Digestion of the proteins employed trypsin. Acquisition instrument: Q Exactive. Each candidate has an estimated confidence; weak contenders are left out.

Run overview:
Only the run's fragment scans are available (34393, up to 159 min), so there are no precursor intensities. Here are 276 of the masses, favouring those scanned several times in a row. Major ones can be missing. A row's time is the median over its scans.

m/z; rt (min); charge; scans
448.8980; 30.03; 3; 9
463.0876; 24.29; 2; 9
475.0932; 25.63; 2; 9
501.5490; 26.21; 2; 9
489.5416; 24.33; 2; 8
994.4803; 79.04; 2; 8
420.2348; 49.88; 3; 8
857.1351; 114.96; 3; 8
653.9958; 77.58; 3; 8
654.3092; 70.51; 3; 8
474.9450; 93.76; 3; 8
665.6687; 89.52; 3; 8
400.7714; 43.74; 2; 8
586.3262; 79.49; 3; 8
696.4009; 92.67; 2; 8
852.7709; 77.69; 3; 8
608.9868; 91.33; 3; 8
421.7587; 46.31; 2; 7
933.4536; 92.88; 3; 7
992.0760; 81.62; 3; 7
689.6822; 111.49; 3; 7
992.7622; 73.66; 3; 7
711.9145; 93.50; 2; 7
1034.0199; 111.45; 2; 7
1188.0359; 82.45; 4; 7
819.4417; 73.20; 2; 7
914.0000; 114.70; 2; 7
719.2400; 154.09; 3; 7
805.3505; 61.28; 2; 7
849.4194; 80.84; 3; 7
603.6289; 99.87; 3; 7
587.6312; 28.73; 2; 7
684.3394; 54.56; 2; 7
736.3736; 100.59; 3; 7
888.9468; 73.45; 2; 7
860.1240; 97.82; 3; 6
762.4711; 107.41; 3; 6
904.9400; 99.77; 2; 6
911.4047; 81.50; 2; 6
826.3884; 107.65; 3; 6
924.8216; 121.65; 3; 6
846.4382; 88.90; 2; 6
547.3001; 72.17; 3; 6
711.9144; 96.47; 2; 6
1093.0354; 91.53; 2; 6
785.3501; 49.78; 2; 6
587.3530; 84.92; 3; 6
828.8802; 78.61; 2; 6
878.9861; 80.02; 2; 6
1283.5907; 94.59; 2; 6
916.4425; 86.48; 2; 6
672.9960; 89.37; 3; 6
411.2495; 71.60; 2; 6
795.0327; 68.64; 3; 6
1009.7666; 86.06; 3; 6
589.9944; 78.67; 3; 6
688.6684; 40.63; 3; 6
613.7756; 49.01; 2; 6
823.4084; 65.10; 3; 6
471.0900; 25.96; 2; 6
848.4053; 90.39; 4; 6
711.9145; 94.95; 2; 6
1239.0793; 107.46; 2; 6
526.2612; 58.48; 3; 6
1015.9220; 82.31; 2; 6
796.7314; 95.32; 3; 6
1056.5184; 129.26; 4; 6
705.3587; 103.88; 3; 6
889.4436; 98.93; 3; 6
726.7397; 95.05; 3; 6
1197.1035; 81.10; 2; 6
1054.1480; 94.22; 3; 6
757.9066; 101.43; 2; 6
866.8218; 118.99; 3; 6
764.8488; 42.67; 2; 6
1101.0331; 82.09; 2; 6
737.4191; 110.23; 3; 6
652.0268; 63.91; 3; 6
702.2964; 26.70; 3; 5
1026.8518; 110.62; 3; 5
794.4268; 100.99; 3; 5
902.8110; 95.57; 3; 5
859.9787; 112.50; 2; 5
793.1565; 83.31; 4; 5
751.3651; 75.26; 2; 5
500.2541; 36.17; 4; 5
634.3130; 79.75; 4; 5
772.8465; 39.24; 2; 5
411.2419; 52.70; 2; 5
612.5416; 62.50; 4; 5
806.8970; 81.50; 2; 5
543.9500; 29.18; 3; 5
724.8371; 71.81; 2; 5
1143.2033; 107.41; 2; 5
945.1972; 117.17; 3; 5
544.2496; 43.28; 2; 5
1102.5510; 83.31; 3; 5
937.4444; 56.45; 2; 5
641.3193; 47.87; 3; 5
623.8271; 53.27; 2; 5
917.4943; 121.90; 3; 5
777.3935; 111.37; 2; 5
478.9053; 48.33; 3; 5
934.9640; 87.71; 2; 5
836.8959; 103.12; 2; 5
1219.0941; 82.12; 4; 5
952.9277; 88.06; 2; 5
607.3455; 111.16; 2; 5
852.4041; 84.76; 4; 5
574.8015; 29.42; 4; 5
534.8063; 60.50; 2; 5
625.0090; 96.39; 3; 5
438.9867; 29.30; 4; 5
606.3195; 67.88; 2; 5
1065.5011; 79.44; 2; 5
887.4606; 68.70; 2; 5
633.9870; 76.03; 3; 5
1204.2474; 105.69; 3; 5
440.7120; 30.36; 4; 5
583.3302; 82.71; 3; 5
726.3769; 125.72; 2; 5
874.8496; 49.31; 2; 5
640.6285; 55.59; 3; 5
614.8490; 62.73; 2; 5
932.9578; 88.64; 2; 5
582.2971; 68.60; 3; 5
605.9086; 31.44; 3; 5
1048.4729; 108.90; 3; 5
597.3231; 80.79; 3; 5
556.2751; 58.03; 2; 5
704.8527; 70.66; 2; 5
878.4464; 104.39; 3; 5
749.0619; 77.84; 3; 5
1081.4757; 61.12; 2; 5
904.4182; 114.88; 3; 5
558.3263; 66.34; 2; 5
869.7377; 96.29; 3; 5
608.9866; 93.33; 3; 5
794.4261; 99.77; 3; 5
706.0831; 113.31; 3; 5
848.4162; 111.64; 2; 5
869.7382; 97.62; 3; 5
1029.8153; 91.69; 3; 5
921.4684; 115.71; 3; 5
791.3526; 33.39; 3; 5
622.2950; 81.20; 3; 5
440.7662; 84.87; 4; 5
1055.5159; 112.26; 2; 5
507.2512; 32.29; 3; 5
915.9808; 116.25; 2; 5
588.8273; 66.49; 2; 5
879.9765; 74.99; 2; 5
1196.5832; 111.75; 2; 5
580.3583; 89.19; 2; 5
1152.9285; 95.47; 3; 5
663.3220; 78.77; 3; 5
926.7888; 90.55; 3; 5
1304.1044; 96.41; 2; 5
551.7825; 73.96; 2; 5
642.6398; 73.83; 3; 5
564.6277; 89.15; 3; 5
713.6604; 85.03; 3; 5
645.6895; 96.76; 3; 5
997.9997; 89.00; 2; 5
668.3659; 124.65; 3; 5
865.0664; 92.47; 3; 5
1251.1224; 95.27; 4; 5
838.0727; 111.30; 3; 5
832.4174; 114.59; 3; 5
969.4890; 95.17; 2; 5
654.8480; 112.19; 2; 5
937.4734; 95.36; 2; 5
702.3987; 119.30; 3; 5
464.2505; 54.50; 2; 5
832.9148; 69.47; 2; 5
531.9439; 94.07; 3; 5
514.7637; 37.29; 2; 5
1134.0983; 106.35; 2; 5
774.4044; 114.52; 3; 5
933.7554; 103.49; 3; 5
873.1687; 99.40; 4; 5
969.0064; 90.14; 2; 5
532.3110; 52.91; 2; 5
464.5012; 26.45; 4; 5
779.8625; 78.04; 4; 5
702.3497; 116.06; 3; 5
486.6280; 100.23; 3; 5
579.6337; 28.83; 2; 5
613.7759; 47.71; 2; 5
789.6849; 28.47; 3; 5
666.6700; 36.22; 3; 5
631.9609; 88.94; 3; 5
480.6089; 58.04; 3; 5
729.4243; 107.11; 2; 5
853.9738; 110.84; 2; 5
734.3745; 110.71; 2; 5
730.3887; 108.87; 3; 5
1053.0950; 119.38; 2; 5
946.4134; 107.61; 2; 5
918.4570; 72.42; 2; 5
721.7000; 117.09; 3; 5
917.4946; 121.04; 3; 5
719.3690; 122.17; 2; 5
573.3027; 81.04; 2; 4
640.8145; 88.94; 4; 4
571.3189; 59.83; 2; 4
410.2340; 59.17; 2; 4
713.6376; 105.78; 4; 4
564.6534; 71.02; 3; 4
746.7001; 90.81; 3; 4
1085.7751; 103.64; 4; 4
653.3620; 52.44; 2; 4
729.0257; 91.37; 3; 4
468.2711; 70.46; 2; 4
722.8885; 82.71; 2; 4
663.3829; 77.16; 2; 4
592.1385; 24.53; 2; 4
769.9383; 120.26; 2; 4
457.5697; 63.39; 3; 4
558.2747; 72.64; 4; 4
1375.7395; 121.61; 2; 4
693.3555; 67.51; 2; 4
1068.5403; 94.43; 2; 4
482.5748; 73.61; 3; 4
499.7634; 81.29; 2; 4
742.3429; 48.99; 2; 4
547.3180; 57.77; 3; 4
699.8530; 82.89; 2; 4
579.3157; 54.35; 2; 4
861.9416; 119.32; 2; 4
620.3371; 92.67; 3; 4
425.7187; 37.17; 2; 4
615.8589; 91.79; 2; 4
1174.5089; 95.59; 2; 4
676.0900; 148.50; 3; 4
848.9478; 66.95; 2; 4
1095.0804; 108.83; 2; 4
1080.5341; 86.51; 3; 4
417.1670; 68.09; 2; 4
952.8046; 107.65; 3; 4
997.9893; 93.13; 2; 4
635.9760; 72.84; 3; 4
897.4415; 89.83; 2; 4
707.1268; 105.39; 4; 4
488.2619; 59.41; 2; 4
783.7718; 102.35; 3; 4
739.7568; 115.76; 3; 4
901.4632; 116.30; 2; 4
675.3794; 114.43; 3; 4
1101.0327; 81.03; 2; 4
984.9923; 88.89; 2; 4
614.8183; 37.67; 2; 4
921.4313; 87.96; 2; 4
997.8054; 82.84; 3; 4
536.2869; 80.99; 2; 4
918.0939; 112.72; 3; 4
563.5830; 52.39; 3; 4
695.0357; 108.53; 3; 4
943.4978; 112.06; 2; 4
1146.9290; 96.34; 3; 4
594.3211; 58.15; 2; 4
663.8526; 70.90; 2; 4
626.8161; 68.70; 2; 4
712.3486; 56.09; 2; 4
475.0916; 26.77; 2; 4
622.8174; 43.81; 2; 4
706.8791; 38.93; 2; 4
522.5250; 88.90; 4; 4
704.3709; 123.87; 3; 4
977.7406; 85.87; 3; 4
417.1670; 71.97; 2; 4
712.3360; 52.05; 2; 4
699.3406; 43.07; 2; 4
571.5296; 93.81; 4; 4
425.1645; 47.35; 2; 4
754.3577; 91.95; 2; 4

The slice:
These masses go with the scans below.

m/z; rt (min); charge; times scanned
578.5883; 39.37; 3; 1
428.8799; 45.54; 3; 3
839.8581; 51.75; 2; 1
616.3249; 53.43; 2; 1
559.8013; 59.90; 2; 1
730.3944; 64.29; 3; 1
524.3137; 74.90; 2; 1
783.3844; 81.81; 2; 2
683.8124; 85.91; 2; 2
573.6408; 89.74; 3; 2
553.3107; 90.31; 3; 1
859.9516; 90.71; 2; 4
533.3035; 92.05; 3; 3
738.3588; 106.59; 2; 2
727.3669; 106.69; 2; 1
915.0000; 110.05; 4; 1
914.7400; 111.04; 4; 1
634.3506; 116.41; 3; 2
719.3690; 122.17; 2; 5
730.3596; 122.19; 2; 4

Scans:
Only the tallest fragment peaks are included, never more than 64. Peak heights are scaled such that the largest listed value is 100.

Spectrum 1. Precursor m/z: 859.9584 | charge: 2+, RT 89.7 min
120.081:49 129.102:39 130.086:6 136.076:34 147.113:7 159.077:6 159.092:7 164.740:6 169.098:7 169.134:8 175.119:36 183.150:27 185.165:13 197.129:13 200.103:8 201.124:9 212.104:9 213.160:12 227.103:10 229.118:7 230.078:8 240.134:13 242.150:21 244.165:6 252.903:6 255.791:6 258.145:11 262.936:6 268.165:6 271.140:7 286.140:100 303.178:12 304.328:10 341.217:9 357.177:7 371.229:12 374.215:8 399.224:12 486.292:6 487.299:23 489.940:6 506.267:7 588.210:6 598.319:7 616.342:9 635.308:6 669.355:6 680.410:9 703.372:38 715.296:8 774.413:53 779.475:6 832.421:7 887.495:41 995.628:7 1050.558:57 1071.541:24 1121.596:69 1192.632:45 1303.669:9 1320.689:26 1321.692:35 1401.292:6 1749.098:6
Peak assignments:
175.119	y1+
303.178	y2+
374.215	y3+
487.299	y4+
616.342	y5+
703.372	y6+
774.413	y7+
887.495	y8+
1050.558	y9+
1121.596	y10+
1192.632	y11+
1320.689	y12+
286.140	b3+
399.224	b4+
598.319	b6+
669.355	b7+
832.421	b8+
1303.669	y12-NH3+
159.077	a2+
258.145	a3+
371.229	a4+
185.165	int. VI-CO
200.103	int. QA
213.160	int. VI
242.150	int. IQ
271.140	int. QAA
341.217	int. VIQ
136.076	Imm-Y
1321.692	y12+ M+1
Peptide matches: {"ADVIQAAYLASELAQR": "99%"}
Probably co-isolated: GGKPNLIVLDNAVTDPLPEELMDK (3+), giving y1+ 147.113, y4+ 506.267, y5+ 635.308, b7+ 680.410, b8+ 779.475, y9+ 1071.541

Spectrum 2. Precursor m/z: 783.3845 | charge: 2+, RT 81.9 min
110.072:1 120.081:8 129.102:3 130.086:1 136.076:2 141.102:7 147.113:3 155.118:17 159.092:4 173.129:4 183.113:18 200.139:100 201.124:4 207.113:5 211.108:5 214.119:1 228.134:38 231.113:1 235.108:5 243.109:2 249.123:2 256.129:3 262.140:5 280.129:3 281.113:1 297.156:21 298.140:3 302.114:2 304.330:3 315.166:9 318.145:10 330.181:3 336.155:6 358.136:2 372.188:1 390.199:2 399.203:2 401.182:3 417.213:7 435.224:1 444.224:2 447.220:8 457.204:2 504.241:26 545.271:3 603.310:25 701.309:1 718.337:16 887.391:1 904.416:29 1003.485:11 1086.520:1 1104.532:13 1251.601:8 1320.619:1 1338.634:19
Peak assignments:
147.113	y1+
262.140	y2+
390.199	y3+
447.220	y4+
504.241	y5+
603.310	y6+
718.337	y7+
904.416	y8+
1003.485	y9+
1104.532	y10+
1251.601	y11+
1338.634	y12+
228.134	b2+
315.166	b3+
129.102	y1-H2O+
130.086	y1-NH3+
372.188	y3-H2O+
701.309	y7-NH3+
887.391	y8-NH3+
1086.520	y10-H2O+
1320.619	y12-H2O+
211.108	b2-NH3+
297.156	b3-H2O+
298.140	b3-NH3+
444.224	b4-H2O+
545.271	b5-H2O+
200.139	a2+
173.129	int. IS-CO
183.113	int. IS-H2O
201.124	int. IS
207.113	int. SF-CO
214.119	int. VGG
231.113	int. FT-H2O
235.108	int. SF
243.109	int. GGQ
249.123	int. FT
302.114	int. WD
318.145	int. SFT-H2O
336.155	int. SFT
358.136	int. GGQD
401.182	int. VWD
435.224	int. SFTV
120.081	Imm-F
159.092	Imm-W
Peptide matches: {"NISFTVWDVGGQDK": "85%", "NLSFTVWDVGGQDK": "10%"}

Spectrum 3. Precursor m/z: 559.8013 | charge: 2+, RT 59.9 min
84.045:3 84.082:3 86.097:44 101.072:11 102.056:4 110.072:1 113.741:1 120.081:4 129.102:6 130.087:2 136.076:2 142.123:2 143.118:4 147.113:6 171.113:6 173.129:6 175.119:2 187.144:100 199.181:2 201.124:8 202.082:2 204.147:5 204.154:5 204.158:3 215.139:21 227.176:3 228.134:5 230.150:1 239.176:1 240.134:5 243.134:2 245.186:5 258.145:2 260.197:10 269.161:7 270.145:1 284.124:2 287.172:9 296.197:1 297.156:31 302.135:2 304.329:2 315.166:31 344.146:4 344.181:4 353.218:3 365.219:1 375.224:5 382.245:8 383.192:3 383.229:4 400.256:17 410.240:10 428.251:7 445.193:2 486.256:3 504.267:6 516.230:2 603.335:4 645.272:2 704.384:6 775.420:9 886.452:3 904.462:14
Peak assignments:
147.113	y1+
260.197	y2+
375.224	y3+
504.267	y4+
603.335	y5+
704.384	y6+
775.420	y7+
904.462	y8+
215.139	b2+
344.181	b3+
129.102	y1-H2O+
130.087	y1-NH3+
486.256	y4-H2O+
886.452	y8-H2O+
187.144	a2+
173.129	int. TV-CO
201.124	int. TV
243.134	int. LE
284.124	int. EAT-H2O
302.135	int. EAT
344.146	int. VED
445.193	int. TVED
84.045	Imm-E-H2O
84.082	Imm-K-NH3
86.097	Imm-L/I
102.056	Imm-E
Peptide matches: {"TLEATVEDLK": "99%"}

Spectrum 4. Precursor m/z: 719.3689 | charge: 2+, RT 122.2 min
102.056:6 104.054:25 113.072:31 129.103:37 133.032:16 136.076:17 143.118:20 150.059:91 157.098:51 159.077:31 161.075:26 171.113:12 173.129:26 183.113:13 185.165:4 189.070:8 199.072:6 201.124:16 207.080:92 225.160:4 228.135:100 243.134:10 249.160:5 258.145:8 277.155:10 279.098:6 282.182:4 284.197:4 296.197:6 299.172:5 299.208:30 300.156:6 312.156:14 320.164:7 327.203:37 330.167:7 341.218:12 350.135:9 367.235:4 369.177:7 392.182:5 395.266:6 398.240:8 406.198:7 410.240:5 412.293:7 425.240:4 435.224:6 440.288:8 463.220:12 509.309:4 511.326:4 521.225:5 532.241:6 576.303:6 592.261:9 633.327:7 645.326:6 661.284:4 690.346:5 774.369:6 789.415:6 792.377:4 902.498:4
Peak assignments:
150.059	y1+
207.080	y2+
320.164	y3+
157.098	b2+
228.135	b3+
327.203	b4+
440.288	b5+
511.326	b6+
789.415	b8+
902.498	b9+
189.070	y2-H2O+
129.103	a2+
299.208	a4+
412.293	a5+
143.118	int. VA-CO
171.113	int. VA
173.129	int. SL-CO
183.113	int. SL-H2O
201.124	int. SL
243.134	int. LE
249.160	int. YL-CO
258.145	int. SLG
277.155	int. YL
279.098	int. DY
284.197	int. AVI
300.156	int. IAD
312.156	int. LES-H2O
330.167	int. LES
350.135	int. ADY
392.182	int. DYL
406.198	int. YLE
463.220	int. IADY
521.225	int. DYLE
102.056	Imm-E
104.054	Imm-M
136.076	Imm-Y
Peptide matches: {"GVAVIADYLESLGM": "99%"}

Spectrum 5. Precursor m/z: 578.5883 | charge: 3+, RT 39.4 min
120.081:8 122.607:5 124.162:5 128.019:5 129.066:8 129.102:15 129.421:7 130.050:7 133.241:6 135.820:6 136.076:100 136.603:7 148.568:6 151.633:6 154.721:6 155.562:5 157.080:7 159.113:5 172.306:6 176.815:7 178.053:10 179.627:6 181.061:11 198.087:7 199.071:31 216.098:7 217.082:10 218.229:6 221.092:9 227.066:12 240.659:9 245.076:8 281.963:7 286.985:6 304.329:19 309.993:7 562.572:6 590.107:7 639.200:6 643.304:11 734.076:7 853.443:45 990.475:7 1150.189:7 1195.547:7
Peak assignments:
643.304	y5+
853.443	y7+
245.076	b2+
129.102	y1-H2O+
227.066	b2-H2O+
217.082	a2+
198.087	int. GAS-H2O
216.098	int. GAS
136.076	Imm-Y
Peptide matches: {"EDEYGASEPLTHEEK": "60%"}

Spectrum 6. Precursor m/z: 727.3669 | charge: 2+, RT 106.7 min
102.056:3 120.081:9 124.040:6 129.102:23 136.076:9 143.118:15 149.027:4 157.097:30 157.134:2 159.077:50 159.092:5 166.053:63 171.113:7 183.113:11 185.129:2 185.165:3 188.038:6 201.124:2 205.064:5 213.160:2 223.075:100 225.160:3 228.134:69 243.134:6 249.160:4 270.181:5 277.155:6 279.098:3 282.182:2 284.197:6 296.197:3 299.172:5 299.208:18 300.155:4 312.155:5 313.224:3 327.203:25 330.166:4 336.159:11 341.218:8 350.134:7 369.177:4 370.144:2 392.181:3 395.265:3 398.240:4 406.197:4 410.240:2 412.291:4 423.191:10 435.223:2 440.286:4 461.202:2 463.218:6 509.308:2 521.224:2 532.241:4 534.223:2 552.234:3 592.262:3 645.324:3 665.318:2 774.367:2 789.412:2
Against scan 4, the neutral mass is about 16.00 Da heavier. Recurring here: scan 4's b2+, b3+, b4+, b5+ and b8+. Shifted by that mass: that scan's y1+ to 166.053, y2+ to 223.075, y3+ to 336.159.
Peak assignments:
166.053	y1+
223.075	y2+
336.159	y3+
423.191	y4+
552.234	y5+
665.318	y6+
157.097	b2+
228.134	b3+
327.203	b4+
440.286	b5+
789.412	b8+
159.077	y2-CH4SO+
205.064	y2-H2O+
534.223	y5-H2O+
129.102	a2+
299.208	a4+
412.291	a5+
143.118	int. VA-CO
157.134	int. IA-CO
171.113	int. VA
183.113	int. SL-H2O
185.129	int. IA
185.165	int. VI-CO
201.124	int. SL
213.160	int. VI
243.134	int. LE
249.160	int. YL-CO
270.181	int. VAV
277.155	int. YL
279.098	int. DY
284.197	int. AVI
300.155	int. IAD
312.155	int. LES-H2O
330.166	int. LES
350.134	int. ADY
392.181	int. DYL
406.197	int. YLE
463.218	int. IADY
521.224	int. DYLE
102.056	Imm-E
136.076	Imm-Y
Peptide matches: {"GVAVIADYLESLGM(ox)": "99%"}

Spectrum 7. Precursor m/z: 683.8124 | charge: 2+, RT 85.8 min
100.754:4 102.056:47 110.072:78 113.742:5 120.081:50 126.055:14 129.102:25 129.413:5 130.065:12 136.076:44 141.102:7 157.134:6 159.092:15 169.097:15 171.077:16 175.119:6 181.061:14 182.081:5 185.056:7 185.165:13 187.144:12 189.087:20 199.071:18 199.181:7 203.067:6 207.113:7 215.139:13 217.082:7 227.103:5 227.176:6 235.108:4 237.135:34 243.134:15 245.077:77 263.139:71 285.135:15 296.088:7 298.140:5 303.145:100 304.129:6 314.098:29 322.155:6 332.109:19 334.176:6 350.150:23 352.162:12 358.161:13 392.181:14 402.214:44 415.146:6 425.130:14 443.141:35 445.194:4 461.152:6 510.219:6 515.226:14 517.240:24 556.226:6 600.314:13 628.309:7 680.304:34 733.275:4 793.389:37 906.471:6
Peak assignments:
303.145	y2+
402.214	y3+
517.240	y4+
680.304	y5+
793.389	y6+
906.471	y7+
217.082	b2+
332.109	b3+
461.152	b4+
285.135	y2-H2O+
199.071	b2-H2O+
314.098	b3-H2O+
443.141	b4-H2O+
556.226	b5-H2O+
102.056	a1+
189.087	a2+
185.056	int. SD-H2O
199.181	int. LL-CO
203.067	int. SD
215.139	int. EL-CO
227.176	int. LL
237.135	int. VH
243.134	int. EL
245.077	int. DE
352.162	int. DVH
358.161	int. DEL
392.181	int. LYD
445.194	int. SDEL
515.226	int. YDVH
110.072	Imm-H
120.081	Imm-F
136.076	Imm-Y
Peptide matches: {"ESDELLYDVHF": "99%"}

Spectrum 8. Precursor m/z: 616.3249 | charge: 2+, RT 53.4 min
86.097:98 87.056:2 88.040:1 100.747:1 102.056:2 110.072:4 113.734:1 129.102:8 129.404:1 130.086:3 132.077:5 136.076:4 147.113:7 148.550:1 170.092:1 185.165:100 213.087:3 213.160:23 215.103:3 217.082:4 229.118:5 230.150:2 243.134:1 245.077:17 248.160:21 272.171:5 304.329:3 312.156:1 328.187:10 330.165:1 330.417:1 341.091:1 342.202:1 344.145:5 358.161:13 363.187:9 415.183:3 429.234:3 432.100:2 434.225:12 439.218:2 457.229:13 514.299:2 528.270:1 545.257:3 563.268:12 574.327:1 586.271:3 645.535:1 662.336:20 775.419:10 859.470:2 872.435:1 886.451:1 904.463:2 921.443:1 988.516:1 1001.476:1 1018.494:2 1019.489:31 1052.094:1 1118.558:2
Peak assignments:
147.113	y1+
248.160	y2+
363.187	y3+
434.225	y4+
563.268	y5+
662.336	y6+
775.419	y7+
904.463	y8+
1019.489	y9+
1118.558	y10+
213.160	b2+
328.187	b3+
457.229	b4+
129.102	y1-H2O+
130.086	y1-NH3+
230.150	y2-H2O+
545.257	y5-H2O+
886.451	y8-H2O+
1001.476	y9-H2O+
439.218	b4-H2O+
185.165	a2+
429.234	a4+
215.103	int. VD
217.082	int. DT
229.118	int. VE
243.134	int. EI
245.077	int. DE
342.202	int. EIV
344.145	int. VDE
358.161	int. DEI
415.183	int. VEAD
86.097	Imm-L/I
88.040	Imm-D
102.056	Imm-E
Peptide matches: {"LVDEIVEADTK": "99%"}

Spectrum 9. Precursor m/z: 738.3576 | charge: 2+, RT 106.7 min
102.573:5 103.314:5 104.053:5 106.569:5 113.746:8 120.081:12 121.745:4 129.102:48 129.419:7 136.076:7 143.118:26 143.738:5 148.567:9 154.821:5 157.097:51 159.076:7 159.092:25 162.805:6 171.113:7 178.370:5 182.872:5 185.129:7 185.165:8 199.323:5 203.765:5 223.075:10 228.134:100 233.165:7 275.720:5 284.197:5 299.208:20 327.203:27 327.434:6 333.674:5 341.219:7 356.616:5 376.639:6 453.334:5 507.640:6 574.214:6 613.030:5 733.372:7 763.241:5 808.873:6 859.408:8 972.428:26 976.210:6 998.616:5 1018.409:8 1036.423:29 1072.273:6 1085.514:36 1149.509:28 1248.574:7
Peak assignments:
223.075	y2+
574.214	y5+
1036.423	y9+
1149.509	y10+
1248.574	y11+
157.097	b2+
228.134	b3+
327.203	b4+
159.076	y2-CH4SO+
972.428	y9-CH4SO+
1018.409	y9-H2O+
1085.514	y10-CH4SO+
129.102	a2+
299.208	a4+
143.118	int. VA-CO
171.113	int. VA
185.129	int. IA
284.197	int. AVI
104.053	Imm-M
136.076	Imm-Y
Peptide matches: {"GVAVIADYLESLGM(ox) with a sodium ion in place of a proton (+21.982 Da) (unlocalised)": "40%"}

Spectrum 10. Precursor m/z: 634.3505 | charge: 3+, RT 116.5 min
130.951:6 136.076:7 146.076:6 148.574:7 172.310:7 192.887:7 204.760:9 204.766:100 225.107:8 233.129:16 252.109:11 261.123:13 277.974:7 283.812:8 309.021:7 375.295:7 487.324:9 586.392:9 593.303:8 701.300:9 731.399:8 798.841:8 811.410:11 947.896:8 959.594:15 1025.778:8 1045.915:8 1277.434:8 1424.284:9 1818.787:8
Peak assignments:
487.324	y4+
586.392	y5+
959.594	y8+
252.109	b2+
593.303	b5+
811.410	b7+
136.076	Imm-Y
Peptide matches: {"HNLIDFAMPYIVQVLK": "90%"}

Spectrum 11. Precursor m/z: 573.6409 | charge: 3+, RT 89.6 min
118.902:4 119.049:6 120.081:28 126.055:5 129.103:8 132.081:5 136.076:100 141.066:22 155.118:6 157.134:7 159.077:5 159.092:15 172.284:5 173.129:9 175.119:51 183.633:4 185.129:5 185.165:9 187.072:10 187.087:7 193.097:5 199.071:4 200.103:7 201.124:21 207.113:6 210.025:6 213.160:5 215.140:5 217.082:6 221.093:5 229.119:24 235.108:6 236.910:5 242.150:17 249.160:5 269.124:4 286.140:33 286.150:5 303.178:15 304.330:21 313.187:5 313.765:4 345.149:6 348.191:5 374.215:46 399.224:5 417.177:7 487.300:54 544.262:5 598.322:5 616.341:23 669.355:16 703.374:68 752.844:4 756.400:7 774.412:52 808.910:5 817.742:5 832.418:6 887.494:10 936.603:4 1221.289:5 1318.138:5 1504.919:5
Same neutral mass as scan 1, in a different charge state and at about the same time. Recurring here: that scan's y1+, y2+, y3+, y4+, y5+, y6+, y7+ and y8+.
Peak assignments:
175.119	y1+
303.178	y2+
374.215	y3+
487.300	y4+
616.341	y5+
703.374	y6+
774.412	y7+
887.494	y8+
187.072	b2+
286.140	b3+
399.224	b4+
598.322	b6+
669.355	b7+
832.418	b8+
286.150	y2-NH3+
756.400	y7-H2O+
159.077	a2+
157.134	int. LA-CO
185.129	int. LA
185.165	int. VI-CO
199.071	int. SE-H2O
200.103	int. QA
207.113	int. AY-CO
213.160	int. VI
217.082	int. SE
235.108	int. AY
242.150	int. IQ
313.187	int. IQA
348.191	int. AYL
136.076	Imm-Y
Peptide matches: {"ADVIQAAYLASELAQR": "99%"}

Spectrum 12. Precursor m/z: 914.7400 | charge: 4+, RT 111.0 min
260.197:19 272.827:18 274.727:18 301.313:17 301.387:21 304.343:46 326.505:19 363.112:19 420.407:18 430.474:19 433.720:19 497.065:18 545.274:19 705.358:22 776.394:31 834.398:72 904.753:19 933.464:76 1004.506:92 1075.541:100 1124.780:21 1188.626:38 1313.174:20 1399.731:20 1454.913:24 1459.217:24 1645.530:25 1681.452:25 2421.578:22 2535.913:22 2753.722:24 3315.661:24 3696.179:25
Peak assignments:
260.197	y2+
705.358	y6+
834.398	y7+
933.464	y8+
1004.506	y9+
1075.541	y10+
1188.626	y11+
776.394	b7+
Peptide matches: {"ITNTFAQPGRASGKPITDLTVAQ(deam)VLAAVESDGWLK": "45%", "ITNTFAQPGRASGKPITDLTVAQVLAAVESDGWLK with an M+1 precursor": "5%", "ITN(deam)TFAQPGRASGKPITDLTVAQVLAAVESDGWLK": "5%"}

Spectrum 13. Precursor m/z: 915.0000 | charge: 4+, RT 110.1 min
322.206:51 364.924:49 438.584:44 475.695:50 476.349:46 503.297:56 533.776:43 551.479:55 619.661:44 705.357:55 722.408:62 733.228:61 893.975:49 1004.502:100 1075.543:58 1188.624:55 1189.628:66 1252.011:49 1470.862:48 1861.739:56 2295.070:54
Peak assignments:
503.297	y4+
705.357	y6+
1004.502	y9+
1075.543	y10+
1188.624	y11+
1189.628	y11+ M+1
Peptide matches: {"ITNTFAQPGRASGKPITDLTVAQVLAAVESDGWLK with an M+2 precursor": "55%"}

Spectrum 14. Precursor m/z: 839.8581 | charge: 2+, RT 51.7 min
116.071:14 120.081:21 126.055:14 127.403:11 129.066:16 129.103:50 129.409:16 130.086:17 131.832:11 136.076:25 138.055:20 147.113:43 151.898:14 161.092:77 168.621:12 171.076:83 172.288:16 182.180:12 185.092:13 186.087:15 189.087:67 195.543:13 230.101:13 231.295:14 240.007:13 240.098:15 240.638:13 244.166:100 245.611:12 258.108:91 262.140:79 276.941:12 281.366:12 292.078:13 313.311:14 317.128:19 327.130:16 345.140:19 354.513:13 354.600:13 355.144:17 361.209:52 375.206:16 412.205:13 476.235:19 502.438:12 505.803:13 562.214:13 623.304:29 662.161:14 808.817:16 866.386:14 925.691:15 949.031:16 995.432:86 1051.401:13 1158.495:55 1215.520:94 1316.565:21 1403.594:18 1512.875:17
Peak assignments:
147.113	y1+
262.140	y2+
361.209	y3+
476.235	y4+
623.304	y5+
866.386	y7+
995.432	y8+
1158.495	y9+
1215.520	y10+
1316.565	y11+
1403.594	y12+
189.087	b2+
129.103	y1-H2O+
130.086	y1-NH3+
171.076	b2-H2O+
258.108	b3-H2O+
345.140	b4-H2O+
161.092	a2+
120.081	Imm-F
136.076	Imm-Y
Peptide matches: {"TSSSTGYEQDFDVDK": "99%"}

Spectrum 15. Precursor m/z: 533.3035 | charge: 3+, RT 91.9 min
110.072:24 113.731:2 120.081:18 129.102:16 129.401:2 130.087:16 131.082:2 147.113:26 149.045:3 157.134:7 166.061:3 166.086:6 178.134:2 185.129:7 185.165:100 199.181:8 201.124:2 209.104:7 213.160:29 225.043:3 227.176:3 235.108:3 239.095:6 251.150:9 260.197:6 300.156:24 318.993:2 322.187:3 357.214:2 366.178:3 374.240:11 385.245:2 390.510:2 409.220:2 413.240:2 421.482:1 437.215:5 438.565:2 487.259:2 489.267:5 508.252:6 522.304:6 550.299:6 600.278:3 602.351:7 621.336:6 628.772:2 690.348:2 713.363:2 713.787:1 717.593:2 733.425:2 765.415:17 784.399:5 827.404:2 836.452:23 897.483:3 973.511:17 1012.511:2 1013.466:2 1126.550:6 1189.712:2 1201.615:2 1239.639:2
Peak assignments:
147.113	y1+
260.197	y2+
374.240	y3+
489.267	y4+
602.351	y5+
765.415	y6+
836.452	y7+
973.511	y8+
487.259	y8++
1201.615	y10+
213.160	b2+
129.102	y1-H2O+
130.087	y1-NH3+
357.214	y3-NH3+
185.165	a2+
157.134	int. LA-CO
185.129	int. LA
199.181	int. LL-CO
209.104	int. HA
227.176	int. LL
235.108	int. AY
251.150	int. LH
300.156	int. LAD
322.187	int. LHA
366.178	int. DLH
413.240	int. LLAD
437.215	int. ADLH
110.072	Imm-H
Peptide matches: {"VLLADLHAYLDNLK": "99%"}

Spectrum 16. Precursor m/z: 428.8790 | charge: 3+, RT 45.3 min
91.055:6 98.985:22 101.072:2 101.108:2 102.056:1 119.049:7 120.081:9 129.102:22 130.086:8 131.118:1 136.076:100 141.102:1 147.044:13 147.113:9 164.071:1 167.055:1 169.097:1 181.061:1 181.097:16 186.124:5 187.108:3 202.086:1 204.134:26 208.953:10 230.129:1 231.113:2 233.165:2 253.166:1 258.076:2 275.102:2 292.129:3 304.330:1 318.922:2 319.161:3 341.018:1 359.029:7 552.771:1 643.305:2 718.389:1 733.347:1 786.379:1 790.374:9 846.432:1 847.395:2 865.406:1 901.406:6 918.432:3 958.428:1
Peak assignments: nothing assigned
Peptide matches: not identified

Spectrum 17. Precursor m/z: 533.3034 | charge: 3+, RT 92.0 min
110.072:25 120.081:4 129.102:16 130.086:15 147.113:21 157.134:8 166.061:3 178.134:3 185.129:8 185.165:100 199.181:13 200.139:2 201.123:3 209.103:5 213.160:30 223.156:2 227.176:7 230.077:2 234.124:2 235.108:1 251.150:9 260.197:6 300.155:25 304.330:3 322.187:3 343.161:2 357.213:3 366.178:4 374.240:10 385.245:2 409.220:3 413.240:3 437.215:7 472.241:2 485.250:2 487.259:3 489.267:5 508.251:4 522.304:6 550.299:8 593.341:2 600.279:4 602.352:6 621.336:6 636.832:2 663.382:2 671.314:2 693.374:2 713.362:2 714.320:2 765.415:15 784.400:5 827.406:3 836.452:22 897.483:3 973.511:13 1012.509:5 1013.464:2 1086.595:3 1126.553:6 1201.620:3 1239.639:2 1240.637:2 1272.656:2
The same precursor as scan 15 and at about the same time. Recurring here: that scan's y3+, y4+, y5+, y6+, y7+, y8+, y8++ and y10+.
Peak assignments:
147.113	y1+
260.197	y2+
374.240	y3+
489.267	y4+
602.352	y5+
765.415	y6+
836.452	y7+
973.511	y8+
487.259	y8++
1086.595	y9+
1201.620	y10+
1272.656	y11+
636.832	y11++
693.374	y12++
213.160	b2+
129.102	y1-H2O+
130.086	y1-NH3+
357.213	y3-NH3+
472.241	y4-NH3+
185.165	a2+
157.134	int. LA-CO
185.129	int. LA
199.181	int. LL-CO
209.103	int. HA
223.156	int. LH-CO
227.176	int. LL
230.077	int. DN
235.108	int. AY
251.150	int. LH
300.155	int. LAD
322.187	int. LHA
343.161	int. LDN
366.178	int. DLH
413.240	int. LLAD
437.215	int. ADLH
485.250	int. LHAY
110.072	Imm-H
Peptide matches: {"VLLADLHAYLDNLK": "99%"}

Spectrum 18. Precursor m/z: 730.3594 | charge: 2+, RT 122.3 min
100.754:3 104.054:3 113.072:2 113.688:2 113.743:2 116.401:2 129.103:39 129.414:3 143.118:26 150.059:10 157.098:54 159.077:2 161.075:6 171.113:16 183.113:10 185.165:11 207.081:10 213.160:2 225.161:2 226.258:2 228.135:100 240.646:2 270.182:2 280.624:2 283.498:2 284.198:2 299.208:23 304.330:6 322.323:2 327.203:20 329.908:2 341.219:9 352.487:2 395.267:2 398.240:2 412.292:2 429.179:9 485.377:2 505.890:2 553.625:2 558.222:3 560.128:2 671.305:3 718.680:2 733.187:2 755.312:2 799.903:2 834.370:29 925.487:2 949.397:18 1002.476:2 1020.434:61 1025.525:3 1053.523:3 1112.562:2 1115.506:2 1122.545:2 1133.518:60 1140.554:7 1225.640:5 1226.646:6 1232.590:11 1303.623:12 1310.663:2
Compared with scan 4, this peptide measures about 21.98 Da heavier. Shared peaks include scan 4's b2+, b3+, b4+, y1+ and y2+.
Peak assignments:
150.059	y1+
207.081	y2+
558.222	y5+
671.305	y6+
834.370	y7+
949.397	y8+
1020.434	y9+
1133.518	y10+
1232.590	y11+
1303.623	y12+
157.098	b2+
228.135	b3+
327.203	b4+
1053.523	b10+
1140.554	b11+
1310.663	b13+
1115.506	y10-H2O+
1122.545	b11-H2O+
129.103	a2+
299.208	a4+
1025.525	a10+
1112.562	a11+
143.118	int. VA-CO
171.113	int. VA
185.165	int. VI-CO
213.160	int. VI
270.182	int. VAV
284.198	int. AVI
104.054	Imm-M
Peptide matches: {"GVAVIADYLESLGM and a sodium ion in place of a proton (+21.982 Da), position not fixed by the fragments": "90%"}

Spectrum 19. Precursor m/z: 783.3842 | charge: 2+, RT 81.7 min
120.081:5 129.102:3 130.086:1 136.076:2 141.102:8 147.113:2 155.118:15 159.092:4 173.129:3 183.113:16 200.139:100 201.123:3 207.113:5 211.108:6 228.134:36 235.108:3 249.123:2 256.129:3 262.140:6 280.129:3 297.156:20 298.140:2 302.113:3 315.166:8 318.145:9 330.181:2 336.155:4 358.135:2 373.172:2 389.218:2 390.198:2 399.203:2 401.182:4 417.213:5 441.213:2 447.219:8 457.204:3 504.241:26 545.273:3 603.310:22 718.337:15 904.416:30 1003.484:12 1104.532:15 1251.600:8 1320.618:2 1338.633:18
Same precursor as scan 2 and at about the same time. The peaks in common include scan 2's y5+, y6+, y7+, y8+, y9+, y10+, y11+ and y12+.
Peak assignments:
147.113	y1+
262.140	y2+
390.198	y3+
447.219	y4+
504.241	y5+
603.310	y6+
718.337	y7+
904.416	y8+
1003.484	y9+
1104.532	y10+
1251.600	y11+
1338.633	y12+
228.134	b2+
315.166	b3+
129.102	y1-H2O+
130.086	y1-NH3+
373.172	y3-NH3+
1320.618	y12-H2O+
211.108	b2-NH3+
297.156	b3-H2O+
298.140	b3-NH3+
545.273	b5-H2O+
200.139	a2+
173.129	int. IS-CO
183.113	int. IS-H2O
201.123	int. IS
207.113	int. SF-CO
235.108	int. SF
249.123	int. FT
302.113	int. WD
318.145	int. SFT-H2O
336.155	int. SFT
358.135	int. GGQD
401.182	int. VWD
120.081	Imm-F
159.092	Imm-W
Peptide matches: {"NISFTVWDVGGQDK": "85%", "NLSFTVWDVGGQDK": "10%"}

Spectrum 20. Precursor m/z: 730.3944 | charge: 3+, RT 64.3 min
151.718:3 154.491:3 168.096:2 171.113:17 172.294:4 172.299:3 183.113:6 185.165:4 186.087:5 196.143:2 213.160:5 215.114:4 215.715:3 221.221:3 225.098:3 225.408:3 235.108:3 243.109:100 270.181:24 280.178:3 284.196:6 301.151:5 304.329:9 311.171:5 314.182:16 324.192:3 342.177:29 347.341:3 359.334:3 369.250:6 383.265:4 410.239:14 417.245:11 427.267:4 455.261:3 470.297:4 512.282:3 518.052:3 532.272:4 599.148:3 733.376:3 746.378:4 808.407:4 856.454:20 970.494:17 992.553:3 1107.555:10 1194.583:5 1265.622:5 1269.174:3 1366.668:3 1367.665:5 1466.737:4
Peak assignments:
417.245	y4+
532.272	y5+
856.454	y8+
970.494	y9+
1107.555	y10+
1194.583	y11+
1265.622	y12+
1366.668	y13+
733.376	y14++
243.109	b3+
342.177	b4+
455.261	b5+
512.282	b6+
225.098	b3-H2O+
215.114	a3+
314.182	a4+
427.267	a5+
171.113	int. IG
185.165	int. VI-CO
186.087	int. GQ
213.160	int. VI
270.181	int. VIG
284.196	int. IGI
311.171	int. NPV
369.250	int. GIVV
383.265	int. VIGI
Peptide matches: {"GGQVIGIVVTASHNPVQDNGVK": "99%"}

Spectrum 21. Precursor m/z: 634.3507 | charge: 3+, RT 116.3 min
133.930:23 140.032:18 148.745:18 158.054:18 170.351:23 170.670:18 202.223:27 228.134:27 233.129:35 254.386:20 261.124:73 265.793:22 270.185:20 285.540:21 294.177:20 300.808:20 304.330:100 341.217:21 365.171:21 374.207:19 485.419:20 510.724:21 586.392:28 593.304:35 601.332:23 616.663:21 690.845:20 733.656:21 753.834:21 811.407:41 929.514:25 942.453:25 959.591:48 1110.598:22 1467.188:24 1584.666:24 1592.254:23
Same precursor as scan 10 and at about the same time. The peaks in common include that scan's b5+, b7+, y5+ and y8+.
Peak assignments:
586.392	y5+
959.591	y8+
593.304	b5+
811.407	b7+
942.453	b8+
Peptide matches: {"HNLIDFAMPYIVQVLK": "90%"}

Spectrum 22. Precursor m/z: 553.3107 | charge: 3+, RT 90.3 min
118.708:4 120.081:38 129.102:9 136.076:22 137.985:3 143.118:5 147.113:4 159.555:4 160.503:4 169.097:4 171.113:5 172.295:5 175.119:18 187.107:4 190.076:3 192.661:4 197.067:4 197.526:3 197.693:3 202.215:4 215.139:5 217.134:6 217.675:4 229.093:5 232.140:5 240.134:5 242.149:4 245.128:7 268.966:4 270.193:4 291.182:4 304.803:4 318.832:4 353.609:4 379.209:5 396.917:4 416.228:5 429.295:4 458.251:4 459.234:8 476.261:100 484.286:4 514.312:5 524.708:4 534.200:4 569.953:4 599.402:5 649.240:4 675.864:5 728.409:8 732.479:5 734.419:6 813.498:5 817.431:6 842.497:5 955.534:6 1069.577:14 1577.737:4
Peak assignments:
175.119	y1+
232.140	y2+
379.209	y3+
476.261	y4+
817.431	y7+
484.286	b4+
728.409	b6+
955.534	b8+
1069.577	b9+
458.251	y4-H2O+
459.234	y4-NH3+
187.107	a2+
217.134	int. PF-CO
229.093	int. NN
245.128	int. PF
270.193	int. IR
514.312	int. IRPF
120.081	Imm-F
Peptide matches: {"VDIRPFINNLPFGR": "99%"}

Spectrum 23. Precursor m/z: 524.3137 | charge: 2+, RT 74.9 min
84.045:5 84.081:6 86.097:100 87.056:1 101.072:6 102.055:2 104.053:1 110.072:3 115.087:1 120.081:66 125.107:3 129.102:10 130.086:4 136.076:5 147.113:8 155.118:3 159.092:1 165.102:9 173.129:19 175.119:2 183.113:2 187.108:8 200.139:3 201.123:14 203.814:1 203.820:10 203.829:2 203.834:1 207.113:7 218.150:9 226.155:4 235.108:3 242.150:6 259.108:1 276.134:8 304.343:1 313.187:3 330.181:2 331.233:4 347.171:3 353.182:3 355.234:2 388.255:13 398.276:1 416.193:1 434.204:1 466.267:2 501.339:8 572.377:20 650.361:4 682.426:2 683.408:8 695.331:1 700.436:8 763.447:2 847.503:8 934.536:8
Peak assignments:
147.113	y1+
218.150	y2+
331.233	y3+
388.255	y4+
501.339	y5+
572.377	y6+
700.436	y7+
847.503	y8+
934.536	y9+
201.123	b2+
129.102	y1-H2O+
130.086	y1-NH3+
200.139	y2-H2O+
683.408	y7-NH3+
183.113	b2-H2O+
330.181	b3-H2O+
173.129	a2+
207.113	int. SF-CO
235.108	int. SF
242.150	int. ALG
276.134	int. FQ
313.187	int. QAL
347.171	int. FQA
355.234	int. ALGL
434.204	int. SFQA
84.045	Imm-Q-NH3
84.081	Imm-K-NH3
86.097	Imm-L/I
101.072	Imm-Q
120.081	Imm-F
Peptide matches: {"LSFQALGLAK": "99%"}

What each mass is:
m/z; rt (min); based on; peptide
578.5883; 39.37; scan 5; EDEYGASEPLTHEEK (uncertain)
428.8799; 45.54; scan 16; unlabelled
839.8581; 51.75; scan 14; TSSSTGYEQDFDVDK
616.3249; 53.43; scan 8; LVDEIVEADTK
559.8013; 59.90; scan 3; TLEATVEDLK
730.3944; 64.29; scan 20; GGQVIGIVVTASHNPVQDNGVK
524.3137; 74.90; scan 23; LSFQALGLAK
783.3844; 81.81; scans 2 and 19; NISFTVWDVGGQDK
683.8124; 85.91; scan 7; ESDELLYDVHF
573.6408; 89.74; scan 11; ADVIQAAYLASELAQR
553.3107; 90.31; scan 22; VDIRPFINNLPFGR
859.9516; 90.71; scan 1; ADVIQAAYLASELAQR
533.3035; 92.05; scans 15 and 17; VLLADLHAYLDNLK
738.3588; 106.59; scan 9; GVAVIADYLESLGM(ox) and a sodium ion in place of a proton (+21.982 Da), position not fixed by the fragments (only a guess)
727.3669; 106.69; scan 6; GVAVIADYLESLGM(ox)
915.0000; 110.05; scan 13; ITNTFAQPGRASGKPITDLTVAQVLAAVESDGWLK with an M+2 precursor (uncertain)
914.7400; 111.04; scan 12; ITNTFAQPGRASGKPITDLTVAQ(deam)VLAAVESDGWLK (only a guess)
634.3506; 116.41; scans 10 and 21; HNLIDFAMPYIVQVLK
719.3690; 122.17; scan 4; GVAVIADYLESLGM
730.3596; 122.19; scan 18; GVAVIADYLESLGM plus a sodium ion in place of a proton (+21.982 Da), site not determined